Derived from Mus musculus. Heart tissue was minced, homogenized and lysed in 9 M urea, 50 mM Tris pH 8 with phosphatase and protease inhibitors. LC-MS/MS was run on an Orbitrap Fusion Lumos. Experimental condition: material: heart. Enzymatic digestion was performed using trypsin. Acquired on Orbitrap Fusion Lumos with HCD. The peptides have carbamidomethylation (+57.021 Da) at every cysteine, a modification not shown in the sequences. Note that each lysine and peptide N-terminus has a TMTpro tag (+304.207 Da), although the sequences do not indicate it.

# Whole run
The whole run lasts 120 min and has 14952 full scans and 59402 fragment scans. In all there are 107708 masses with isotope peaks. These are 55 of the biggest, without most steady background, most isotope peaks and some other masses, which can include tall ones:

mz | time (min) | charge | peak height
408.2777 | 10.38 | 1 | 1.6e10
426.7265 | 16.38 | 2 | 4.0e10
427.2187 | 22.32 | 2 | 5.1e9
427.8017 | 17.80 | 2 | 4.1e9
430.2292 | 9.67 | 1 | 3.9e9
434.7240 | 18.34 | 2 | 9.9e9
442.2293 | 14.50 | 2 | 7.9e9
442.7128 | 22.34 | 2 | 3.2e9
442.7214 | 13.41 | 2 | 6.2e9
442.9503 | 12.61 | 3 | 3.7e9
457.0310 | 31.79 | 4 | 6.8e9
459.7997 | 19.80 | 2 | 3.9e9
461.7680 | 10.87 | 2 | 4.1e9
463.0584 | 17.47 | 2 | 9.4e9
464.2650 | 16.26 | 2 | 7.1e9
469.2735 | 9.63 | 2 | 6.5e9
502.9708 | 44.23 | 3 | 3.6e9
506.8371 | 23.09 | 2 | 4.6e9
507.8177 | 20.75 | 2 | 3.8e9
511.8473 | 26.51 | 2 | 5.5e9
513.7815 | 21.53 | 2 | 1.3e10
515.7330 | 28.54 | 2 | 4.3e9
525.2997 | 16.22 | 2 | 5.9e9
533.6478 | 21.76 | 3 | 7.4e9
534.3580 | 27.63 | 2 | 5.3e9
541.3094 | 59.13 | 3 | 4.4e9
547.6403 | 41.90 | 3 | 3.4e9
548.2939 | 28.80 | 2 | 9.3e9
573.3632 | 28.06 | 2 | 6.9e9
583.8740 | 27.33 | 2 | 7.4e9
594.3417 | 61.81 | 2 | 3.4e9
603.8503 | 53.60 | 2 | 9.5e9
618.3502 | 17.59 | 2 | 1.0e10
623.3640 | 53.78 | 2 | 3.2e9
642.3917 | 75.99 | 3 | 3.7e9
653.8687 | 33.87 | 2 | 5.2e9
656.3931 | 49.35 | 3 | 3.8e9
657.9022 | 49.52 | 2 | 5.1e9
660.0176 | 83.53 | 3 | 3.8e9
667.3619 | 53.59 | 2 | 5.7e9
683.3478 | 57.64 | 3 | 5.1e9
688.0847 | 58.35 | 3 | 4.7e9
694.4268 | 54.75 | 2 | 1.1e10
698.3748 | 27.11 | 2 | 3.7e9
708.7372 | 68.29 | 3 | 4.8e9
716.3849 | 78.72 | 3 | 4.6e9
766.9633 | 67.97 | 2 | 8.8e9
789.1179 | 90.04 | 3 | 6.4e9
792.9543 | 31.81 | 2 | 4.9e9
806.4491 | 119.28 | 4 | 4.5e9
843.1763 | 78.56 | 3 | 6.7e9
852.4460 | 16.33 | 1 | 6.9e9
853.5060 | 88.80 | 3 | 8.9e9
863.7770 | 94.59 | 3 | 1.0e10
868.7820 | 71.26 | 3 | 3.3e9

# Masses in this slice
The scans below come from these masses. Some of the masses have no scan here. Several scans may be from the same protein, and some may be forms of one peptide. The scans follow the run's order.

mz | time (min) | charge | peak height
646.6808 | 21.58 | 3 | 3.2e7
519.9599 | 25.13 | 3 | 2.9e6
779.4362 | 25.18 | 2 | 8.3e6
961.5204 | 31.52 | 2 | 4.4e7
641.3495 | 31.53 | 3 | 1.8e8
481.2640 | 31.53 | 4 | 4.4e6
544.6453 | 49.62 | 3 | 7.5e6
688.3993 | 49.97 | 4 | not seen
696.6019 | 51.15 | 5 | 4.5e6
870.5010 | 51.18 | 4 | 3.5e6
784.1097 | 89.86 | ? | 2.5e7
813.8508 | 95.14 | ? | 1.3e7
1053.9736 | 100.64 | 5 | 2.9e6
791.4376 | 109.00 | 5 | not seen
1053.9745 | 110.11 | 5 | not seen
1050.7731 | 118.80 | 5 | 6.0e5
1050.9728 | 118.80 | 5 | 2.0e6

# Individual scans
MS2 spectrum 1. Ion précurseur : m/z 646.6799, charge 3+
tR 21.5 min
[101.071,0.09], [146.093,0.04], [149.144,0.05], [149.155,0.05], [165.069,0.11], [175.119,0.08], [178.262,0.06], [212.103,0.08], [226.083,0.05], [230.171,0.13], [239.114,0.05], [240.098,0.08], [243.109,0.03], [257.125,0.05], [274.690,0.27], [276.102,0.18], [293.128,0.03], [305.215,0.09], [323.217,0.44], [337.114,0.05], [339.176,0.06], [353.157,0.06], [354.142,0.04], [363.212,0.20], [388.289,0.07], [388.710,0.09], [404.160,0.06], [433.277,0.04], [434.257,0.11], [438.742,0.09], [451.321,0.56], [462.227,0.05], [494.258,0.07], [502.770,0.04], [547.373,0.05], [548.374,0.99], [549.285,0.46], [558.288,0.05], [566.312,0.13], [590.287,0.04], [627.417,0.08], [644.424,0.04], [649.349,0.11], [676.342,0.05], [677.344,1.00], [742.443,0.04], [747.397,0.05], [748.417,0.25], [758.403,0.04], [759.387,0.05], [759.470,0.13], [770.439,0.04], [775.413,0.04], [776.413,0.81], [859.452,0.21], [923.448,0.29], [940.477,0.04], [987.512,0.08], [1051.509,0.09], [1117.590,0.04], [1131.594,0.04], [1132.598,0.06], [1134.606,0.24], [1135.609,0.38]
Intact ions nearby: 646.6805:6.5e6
Ranked matches:
  EDQVM[Oxidation]QQNPPK	99%
From: Myosin-6 (Myh6, Q02566) (or a close relative)
Identified fragments:
101.071: Imm-Q
212.103: NP internal
243.109: QN internal
257.125: QQ internal
274.690: y2 2+
276.102: M[Oxidation]Q internal
305.215: whole tag
323.217: y3 2+
404.160: M[Oxidation]QQ internal
434.257: b1
451.321: y1
548.374: y2
549.285: b2
627.417: y3-H2O
649.349: a3
677.344: b3
742.443: y4-NH3
748.417: a4
758.403: b4-H2O
759.387: b4-NH3
759.470: y4
776.413: b4
859.452: b5-CH4SO
923.448: b5
987.512: b6-CH4SO
1051.509: b6

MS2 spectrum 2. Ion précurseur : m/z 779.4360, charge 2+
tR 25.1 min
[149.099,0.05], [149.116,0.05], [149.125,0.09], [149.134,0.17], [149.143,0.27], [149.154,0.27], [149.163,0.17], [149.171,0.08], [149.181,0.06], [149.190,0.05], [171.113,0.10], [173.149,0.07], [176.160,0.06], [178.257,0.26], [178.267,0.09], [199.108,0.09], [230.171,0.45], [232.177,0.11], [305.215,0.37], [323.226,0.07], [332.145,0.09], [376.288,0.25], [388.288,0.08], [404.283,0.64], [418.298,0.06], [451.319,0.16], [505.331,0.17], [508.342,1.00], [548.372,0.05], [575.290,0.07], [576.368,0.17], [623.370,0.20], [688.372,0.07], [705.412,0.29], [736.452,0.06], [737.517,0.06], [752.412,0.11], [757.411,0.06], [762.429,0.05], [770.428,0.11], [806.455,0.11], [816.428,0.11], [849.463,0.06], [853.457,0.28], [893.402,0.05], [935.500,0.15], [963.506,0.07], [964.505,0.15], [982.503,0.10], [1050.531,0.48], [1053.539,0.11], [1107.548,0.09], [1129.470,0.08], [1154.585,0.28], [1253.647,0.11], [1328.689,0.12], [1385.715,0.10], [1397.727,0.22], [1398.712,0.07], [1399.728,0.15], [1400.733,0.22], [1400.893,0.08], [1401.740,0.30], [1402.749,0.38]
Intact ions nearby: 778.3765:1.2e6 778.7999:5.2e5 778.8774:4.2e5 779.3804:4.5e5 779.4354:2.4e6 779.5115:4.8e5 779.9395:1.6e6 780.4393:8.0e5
Ranked matches:
  VTAETEN[Deamidated]GK	99%
From: Myosin-6 (Myh6, Q02566) (or a close relative)
Identified fragments:
305.215: whole tag
376.288: a1
404.283: b1
451.319: y1
505.331: b2
508.342: y2
548.372: a3
576.368: b3
623.370: y3
705.412: b4
752.412: y4
770.428: prec-H2O 2+
806.455: b5
853.457: y5
935.500: b6
982.503: y6
1050.531: b7
1053.539: y7
1107.548: b8
1154.585: y8

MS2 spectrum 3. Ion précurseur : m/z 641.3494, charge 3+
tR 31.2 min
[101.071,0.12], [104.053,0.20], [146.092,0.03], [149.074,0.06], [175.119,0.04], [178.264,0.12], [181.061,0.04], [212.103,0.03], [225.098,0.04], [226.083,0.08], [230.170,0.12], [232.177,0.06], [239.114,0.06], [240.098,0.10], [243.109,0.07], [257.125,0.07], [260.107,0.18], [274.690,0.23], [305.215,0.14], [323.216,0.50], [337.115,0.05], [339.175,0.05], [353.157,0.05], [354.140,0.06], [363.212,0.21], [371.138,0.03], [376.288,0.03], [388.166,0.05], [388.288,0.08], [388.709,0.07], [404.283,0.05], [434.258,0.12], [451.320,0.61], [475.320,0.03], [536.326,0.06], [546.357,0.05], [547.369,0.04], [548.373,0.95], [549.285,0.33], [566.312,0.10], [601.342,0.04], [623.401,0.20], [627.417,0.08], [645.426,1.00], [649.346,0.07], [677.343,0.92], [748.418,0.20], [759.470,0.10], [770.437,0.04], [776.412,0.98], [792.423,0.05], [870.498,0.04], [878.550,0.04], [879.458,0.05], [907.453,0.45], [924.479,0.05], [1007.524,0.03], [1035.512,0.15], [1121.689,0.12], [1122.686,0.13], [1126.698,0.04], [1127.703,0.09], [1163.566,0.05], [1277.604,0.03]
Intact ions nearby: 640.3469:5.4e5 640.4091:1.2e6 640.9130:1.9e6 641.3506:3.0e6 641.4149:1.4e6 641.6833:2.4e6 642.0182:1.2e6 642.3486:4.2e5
Relative to scan 1, this peptide measures about 15.99 Da lighter. The peaks in common include scan 1's b2, b3, b4, y1, y2, y2 2+, y3 2+ and y4. Moved by the same mass: that scan's b5 to 907.453, b6 to 1035.512.
Ranked matches:
  EDQVMQQNPPK	99%
From: Myosin-6 (Myh6, Q02566) (or a close relative)
Identified fragments:
101.071: Imm-Q
104.053: Imm-M
212.103: NP internal
243.109: QN internal
257.125: QQ internal
260.107: MQ internal
274.690: y2 2+
305.215: whole tag
323.216: y3 2+
388.166: MQQ internal
434.258: b1
451.320: y1
548.373: y2
549.285: b2
627.417: y3-H2O
645.426: y3
649.346: a3
677.343: b3
748.418: a4
759.470: y4
776.412: b4
870.498: y5-NH3
879.458: a5
907.453: b5
1035.512: b6
1163.566: b7
1277.604: b8

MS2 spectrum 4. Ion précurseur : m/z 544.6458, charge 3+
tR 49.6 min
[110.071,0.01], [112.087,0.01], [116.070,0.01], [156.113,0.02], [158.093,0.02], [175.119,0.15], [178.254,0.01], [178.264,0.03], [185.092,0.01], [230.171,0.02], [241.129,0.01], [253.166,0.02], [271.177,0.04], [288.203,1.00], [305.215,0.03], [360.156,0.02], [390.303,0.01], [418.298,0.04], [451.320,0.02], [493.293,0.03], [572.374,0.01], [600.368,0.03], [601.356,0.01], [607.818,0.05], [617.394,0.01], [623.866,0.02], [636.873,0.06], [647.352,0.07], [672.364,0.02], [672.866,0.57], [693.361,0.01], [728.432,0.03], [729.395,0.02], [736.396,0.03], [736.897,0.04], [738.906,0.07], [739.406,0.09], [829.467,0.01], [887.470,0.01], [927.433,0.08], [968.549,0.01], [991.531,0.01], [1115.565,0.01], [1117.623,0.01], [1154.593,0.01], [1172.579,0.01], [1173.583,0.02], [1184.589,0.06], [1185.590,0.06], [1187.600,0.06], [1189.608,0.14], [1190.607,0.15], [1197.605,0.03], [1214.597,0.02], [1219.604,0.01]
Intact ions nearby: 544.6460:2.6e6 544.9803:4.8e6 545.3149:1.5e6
Ranked matches:
  LE[Dehydrated]AQTRPFDIR	85%
  none of these	15%
From: Myosin-6 (Myh6, Q02566)
Identified fragments:
112.087: Imm-R-NH3
158.093: y1-NH3
175.119: y1
271.177: y2-NH3
288.203: y2
305.215: whole tag
360.156: PFD internal
390.303: a1
418.298: b1
493.293: b6 2+
572.374: a3
600.368: b3
607.818: y10 2+
647.352: y5
672.866: b9 2+
728.432: b4
887.470: y7-NH3
968.549: b6-NH3
1197.605: y10-NH3

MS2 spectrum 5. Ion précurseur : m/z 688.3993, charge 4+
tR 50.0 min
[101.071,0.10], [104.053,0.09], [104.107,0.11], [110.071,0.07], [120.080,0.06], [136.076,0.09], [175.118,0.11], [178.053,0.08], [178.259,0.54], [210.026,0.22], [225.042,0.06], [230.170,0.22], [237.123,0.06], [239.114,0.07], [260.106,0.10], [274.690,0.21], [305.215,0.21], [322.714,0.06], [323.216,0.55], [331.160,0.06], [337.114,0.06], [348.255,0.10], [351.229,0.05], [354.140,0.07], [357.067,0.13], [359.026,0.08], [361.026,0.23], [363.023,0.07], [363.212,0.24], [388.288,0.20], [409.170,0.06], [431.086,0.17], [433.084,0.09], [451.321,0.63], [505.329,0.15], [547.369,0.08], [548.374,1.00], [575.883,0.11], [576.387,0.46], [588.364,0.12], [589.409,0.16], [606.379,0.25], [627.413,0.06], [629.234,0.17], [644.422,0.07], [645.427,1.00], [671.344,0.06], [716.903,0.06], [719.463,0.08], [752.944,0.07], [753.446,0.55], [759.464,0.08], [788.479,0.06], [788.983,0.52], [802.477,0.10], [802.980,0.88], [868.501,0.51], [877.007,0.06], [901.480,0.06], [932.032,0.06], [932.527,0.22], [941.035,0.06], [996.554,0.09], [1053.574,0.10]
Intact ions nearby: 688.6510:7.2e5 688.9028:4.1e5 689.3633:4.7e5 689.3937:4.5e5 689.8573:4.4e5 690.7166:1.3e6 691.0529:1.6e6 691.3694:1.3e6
Relative to scan 3, the neutral mass is about 828.54 Da heavier. The peaks in common include scan 3's y1, y2, y2 2+, y3, y3 2+ and y4.
Ranked matches:
  TVTIKED[Dehydrated]QVMQQNPPK	55%
  TVTIKE[Dehydrated]DQVMQQNPPK	35%
The site of the modification is ambiguous.
From: Myosin-6 (Myh6, Q02566)
Identified fragments for the first candidate:
101.071: Imm-Q
104.053: Imm-M
260.106: MQ internal
274.690: y2 2+
305.215: whole tag
323.216: y3 2+
451.321: y1
505.329: b2
548.374: y2
576.387: b5 2+
588.364: b3-H2O
606.379: b3
627.413: y3-H2O
645.427: y3
719.463: b4
753.446: b8 2+
759.464: y4
802.980: b9 2+
868.501: b10 2+
932.527: b11 2+
996.554: b12 2+
1053.574: b13 2+

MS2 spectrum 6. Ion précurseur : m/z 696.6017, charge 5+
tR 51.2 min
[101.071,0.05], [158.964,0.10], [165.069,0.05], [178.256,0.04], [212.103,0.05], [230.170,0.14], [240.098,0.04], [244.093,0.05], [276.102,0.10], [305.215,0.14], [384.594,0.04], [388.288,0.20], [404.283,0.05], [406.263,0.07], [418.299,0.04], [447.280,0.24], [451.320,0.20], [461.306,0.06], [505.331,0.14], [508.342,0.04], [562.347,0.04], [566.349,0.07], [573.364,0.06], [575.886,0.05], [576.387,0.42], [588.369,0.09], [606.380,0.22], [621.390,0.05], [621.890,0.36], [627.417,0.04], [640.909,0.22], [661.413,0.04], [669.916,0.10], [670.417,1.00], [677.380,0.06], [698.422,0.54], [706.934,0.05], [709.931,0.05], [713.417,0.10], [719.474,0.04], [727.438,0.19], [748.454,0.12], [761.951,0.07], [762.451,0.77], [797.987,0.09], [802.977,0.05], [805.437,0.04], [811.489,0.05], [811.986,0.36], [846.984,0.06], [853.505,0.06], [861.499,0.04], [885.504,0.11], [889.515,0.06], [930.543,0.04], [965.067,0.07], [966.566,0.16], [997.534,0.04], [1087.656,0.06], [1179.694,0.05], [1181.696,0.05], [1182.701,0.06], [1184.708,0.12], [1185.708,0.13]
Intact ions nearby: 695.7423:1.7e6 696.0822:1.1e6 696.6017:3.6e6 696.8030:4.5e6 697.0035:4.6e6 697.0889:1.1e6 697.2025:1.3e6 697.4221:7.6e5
Ranked matches:
  TVTIKEDQVM[Oxidation]QQNPPKFDK	99%
From: Myosin-6 (Myh6, Q02566)
Identified fragments:
101.071: Imm-Q
212.103: NP internal
244.093: DQ internal
276.102: M[Oxidation]Q internal
305.215: whole tag
406.263: b1
447.280: y6 3+
451.320: y1
505.331: b2
566.349: y2
573.364: y4 2+
576.387: b5 2+
588.369: b3-H2O
606.380: b3
621.890: y5 2+
627.417: PPK internal
640.909: b6 2+
661.413: y6-H2O 2+
670.417: y6 2+
677.380: KED internal
698.422: b7 2+
713.417: y3
727.438: y7 2+
762.451: b8 2+
802.977: b9-H2O 2+
805.437: KEDQ internal
811.986: b9 2+
846.984: y9-NH3 2+
885.504: b10 2+
889.515: PPKFD internal

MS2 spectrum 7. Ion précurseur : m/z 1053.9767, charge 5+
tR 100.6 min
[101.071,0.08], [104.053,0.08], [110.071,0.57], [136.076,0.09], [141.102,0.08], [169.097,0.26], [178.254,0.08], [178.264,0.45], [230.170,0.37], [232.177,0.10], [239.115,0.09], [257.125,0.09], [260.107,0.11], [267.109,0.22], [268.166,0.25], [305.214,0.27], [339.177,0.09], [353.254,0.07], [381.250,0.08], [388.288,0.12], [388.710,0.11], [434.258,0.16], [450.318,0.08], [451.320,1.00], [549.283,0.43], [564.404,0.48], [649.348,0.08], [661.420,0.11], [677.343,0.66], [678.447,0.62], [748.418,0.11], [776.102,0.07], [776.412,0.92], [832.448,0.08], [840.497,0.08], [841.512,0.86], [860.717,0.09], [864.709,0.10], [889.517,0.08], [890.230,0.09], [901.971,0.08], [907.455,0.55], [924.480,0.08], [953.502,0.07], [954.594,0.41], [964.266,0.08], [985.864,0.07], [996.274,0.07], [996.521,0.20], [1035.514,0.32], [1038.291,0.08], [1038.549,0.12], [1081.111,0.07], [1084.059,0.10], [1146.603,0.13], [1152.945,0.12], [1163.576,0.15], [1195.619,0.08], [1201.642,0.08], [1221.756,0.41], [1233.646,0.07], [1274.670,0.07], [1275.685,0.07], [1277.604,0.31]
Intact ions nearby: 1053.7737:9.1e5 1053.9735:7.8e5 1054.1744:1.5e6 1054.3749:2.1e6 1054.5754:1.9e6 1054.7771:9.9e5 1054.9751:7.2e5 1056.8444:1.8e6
Ranked matches:
  EDQVMQQNPPKFDKIEDM[Oxidation]AMLTFLHEPAVLYNLK	45%
  EDQVMQQNPPKFDKIEDMAM[Oxidation]LTFLHEPAVLYNLK	45%
The site of the modification is ambiguous.
From: Myosin-6 (Myh6, Q02566) (or a close relative)
Identified fragments for the first candidate:
101.071: Imm-Q
104.053: Imm-M
110.071: Imm-H
136.076: Imm-Y
141.102: PA-CO internal
169.097: PA internal
239.115: HE-CO internal
257.125: QQ internal
260.107: MQ internal
267.109: HE internal
268.166: PAV internal
305.214: whole tag
381.250: PAVL internal
434.258: b1
451.320: y1
549.283: b2
564.404: y2
649.348: a3
661.420: y3-NH3
677.343: b3
678.447: y3
748.418: a4
776.412: b4
841.512: y4
889.517: PPKFD internal
907.455: b5
954.594: y5
985.864: b17 3+
1035.514: b6
1163.576: b7
1221.756: y8
1277.604: b8

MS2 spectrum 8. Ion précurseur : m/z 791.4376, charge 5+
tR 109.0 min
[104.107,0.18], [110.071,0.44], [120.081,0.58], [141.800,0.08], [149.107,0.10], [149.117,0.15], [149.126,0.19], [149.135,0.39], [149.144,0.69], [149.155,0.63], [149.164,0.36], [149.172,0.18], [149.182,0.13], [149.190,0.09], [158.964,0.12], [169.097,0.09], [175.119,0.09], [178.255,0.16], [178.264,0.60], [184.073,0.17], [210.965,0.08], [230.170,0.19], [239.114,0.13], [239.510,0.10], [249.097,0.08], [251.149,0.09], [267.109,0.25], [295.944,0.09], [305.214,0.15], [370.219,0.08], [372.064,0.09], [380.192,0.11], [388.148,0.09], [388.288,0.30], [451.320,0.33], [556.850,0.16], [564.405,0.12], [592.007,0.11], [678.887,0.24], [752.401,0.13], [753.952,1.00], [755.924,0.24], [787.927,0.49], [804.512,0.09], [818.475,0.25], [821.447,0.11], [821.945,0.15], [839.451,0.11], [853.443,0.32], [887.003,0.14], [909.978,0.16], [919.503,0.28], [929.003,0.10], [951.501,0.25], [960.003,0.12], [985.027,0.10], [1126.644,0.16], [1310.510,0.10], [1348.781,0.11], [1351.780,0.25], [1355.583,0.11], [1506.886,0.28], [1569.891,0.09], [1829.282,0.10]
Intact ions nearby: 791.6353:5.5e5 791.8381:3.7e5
Ranked matches:
  FDKIEDM[Oxidation]AMLTFLHEPAVLYNLKER as its M+1 isotope	90%
From: Myosin-6 (Myh6, Q02566) (or a close relative)
Identified fragments:
110.071: Imm-H
120.081: Imm-F
175.119: y1
305.214: whole tag
380.192: LHE internal
556.850: b4 2+
678.887: b6 2+
752.401: b7 2+
753.952: y10 2+
787.927: b8 2+
818.475: y11 2+
853.443: b9 2+
887.003: y12 2+
909.978: b10 2+
951.501: b11-H2O 2+
1126.644: y6
1506.886: y10

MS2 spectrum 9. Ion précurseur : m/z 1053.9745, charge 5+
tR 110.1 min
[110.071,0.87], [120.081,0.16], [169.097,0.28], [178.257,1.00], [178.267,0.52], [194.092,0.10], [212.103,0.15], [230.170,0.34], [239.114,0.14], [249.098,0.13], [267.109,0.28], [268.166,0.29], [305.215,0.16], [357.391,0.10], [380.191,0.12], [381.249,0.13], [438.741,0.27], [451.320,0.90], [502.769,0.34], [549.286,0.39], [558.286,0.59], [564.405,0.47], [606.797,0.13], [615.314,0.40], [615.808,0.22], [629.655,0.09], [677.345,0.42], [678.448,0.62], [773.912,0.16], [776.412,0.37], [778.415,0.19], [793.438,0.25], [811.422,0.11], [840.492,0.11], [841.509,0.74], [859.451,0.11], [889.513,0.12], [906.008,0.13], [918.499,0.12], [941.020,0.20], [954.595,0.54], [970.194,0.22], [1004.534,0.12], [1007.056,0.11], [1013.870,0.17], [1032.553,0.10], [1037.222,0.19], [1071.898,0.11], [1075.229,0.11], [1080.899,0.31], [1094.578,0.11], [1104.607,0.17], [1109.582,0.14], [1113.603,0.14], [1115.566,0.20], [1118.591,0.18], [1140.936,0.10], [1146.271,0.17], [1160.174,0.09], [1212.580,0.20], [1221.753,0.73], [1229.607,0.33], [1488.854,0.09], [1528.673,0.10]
Relative to scan 1, this peptide measures about 3327.82 Da heavier. Shared peaks include that scan's b2, b3, b4 and y1.
Ranked matches:
  EDQVM[Oxidation]QQNPPKFDKIEDMAMLTFLHEPAVLYNLK	50%
  EDQVMQQNPPKFDKIEDM[Oxidation]AMLTFLHEPAVLYNLK	20%
  EDQVMQQNPPKFDKIEDMAM[Oxidation]LTFLHEPAVLYNLK	20%
The site of the modification is ambiguous.
From: Myosin-6 (Myh6, Q02566) (or a close relative)
Identified fragments for the first candidate:
110.071: Imm-H
120.081: Imm-F
268.166: PAV internal
305.215: whole tag
380.191: LHE internal
381.249: PAVL internal
451.320: y1
549.286: b2
564.405: y2
677.345: b3
678.448: y3
776.412: b4
841.509: y4
859.451: b5-CH4SO
889.513: PPKFD internal
954.595: y5
1115.566: b7-CH4SO
1221.753: y8
1229.607: b8-CH4SO

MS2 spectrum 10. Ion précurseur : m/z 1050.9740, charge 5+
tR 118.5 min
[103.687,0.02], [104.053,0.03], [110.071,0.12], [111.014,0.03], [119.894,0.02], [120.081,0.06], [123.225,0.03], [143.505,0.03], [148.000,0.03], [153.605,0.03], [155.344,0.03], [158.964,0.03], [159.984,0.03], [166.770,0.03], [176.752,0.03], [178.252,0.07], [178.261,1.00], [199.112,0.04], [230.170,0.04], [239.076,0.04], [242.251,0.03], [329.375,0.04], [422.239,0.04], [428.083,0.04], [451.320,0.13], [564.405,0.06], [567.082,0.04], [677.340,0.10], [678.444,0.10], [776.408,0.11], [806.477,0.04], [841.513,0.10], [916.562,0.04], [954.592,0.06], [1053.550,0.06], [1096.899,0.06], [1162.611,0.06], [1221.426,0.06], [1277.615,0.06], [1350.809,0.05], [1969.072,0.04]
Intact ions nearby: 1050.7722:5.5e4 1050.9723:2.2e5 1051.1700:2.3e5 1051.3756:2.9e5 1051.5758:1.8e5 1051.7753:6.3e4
Ranked matches:
  EDQVMQQNPPKFDKIEDMAMLTFLHEPAVLYNLK as its M+1 isotope	90%
From: Myosin-6 (Myh6, Q02566) (or a close relative)
Identified fragments:
104.053: Imm-M
110.071: Imm-H
120.081: Imm-F
451.320: y1
564.405: y2
677.340: b3
678.444: y3
776.408: b4
841.513: y4
954.592: y5
1096.899: b20 3+
1277.615: b8
1350.809: y9

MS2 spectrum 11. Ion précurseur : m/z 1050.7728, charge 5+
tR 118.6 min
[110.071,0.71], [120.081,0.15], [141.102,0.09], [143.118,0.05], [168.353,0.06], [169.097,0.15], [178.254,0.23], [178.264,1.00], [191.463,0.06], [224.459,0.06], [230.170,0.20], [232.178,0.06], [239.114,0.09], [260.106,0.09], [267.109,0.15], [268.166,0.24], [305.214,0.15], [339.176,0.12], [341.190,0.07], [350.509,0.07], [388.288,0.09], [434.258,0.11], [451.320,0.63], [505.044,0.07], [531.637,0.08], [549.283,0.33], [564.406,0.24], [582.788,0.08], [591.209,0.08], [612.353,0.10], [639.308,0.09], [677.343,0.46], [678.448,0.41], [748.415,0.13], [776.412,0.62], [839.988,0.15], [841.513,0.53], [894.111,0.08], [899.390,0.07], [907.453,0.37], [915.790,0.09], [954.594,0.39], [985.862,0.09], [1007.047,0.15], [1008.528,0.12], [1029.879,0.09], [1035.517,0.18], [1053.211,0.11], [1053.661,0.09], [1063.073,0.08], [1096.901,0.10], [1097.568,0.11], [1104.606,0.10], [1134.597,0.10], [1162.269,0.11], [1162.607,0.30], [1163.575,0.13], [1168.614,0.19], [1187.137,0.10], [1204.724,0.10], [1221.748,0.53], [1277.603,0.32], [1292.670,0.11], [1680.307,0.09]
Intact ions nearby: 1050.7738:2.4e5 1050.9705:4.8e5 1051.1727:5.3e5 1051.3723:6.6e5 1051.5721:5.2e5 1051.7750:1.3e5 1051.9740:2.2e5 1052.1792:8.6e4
Compared with scan 3, this peptide measures about 3327.80 Da heavier. The peaks in common include scan 3's b2, b3, b4, b5, b6, b7, b8 and y1.
Ranked matches:
  EDQVMQQNPPKFDKIEDMAMLTFLHEPAVLYNLK	99%
From: Myosin-6 (Myh6, Q02566) (or a close relative)
Identified fragments:
110.071: Imm-H
120.081: Imm-F
141.102: PA-CO internal
169.097: PA internal
239.114: HE-CO internal
260.106: MQ internal
267.109: HE internal
268.166: PAV internal
305.214: whole tag
434.258: b1
451.320: y1
549.283: b2
564.406: y2
677.343: b3
678.448: y3
748.415: a4
776.412: b4
841.513: y4
907.453: b5
954.594: y5
985.862: b17 3+
1035.517: b6
1053.211: b19 3+
1053.661: y6
1096.901: b20 3+
1134.597: b21 3+
1163.575: b7
1204.724: y8-NH3
1221.748: y8
1277.603: b8

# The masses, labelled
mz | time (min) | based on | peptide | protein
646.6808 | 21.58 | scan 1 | EDQVM[Oxidation]QQNPPK | Myh6 (or a close relative)
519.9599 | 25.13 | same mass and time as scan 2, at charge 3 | VTAETEN[Deamidated]GK | Myh6 (or a close relative)
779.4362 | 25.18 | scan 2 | VTAETEN[Deamidated]GK | Myh6 (or a close relative)
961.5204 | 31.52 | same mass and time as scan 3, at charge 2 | EDQVMQQNPPK | Myh6 (or a close relative)
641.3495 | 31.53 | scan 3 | EDQVMQQNPPK | Myh6 (or a close relative)
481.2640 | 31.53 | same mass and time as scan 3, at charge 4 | EDQVMQQNPPK | Myh6 (or a close relative)
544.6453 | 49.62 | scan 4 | LE[Dehydrated]AQTRPFDIR | Myh6
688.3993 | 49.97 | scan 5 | TVTIKED[Dehydrated]QVMQQNPPK (site uncertain) | Myh6
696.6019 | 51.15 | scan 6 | TVTIKEDQVM[Oxidation]QQNPPKFDK | Myh6
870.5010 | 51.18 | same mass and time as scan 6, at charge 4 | TVTIKEDQVM[Oxidation]QQNPPKFDK | Myh6
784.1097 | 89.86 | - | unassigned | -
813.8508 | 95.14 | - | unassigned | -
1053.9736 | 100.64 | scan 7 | EDQVMQQNPPKFDKIEDM[Oxidation]AMLTFLHEPAVLYNLK (site uncertain) | Myh6 (or a close relative)
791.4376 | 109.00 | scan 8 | FDKIEDM[Oxidation]AMLTFLHEPAVLYNLKER as its M+1 isotope | Myh6 (or a close relative)
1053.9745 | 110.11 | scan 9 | EDQVM[Oxidation]QQNPPKFDKIEDMAMLTFLHEPAVLYNLK (site uncertain) | Myh6 (or a close relative)
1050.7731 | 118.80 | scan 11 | EDQVMQQNPPKFDKIEDMAMLTFLHEPAVLYNLK | Myh6 (or a close relative)
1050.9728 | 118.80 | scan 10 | EDQVMQQNPPKFDKIEDMAMLTFLHEPAVLYNLK as its M+1 isotope | Myh6 (or a close relative)

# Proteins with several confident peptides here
- Scans 1, 2, 3, 4, 5, 6, 7, 8, 9, 10 and 11: 7 peptides of Myosin-6 (Myh6, Q02566). These scans cover residues 24-34 and 59-108 of its 1938 residues. 4 of the peptides could also come from a close relative.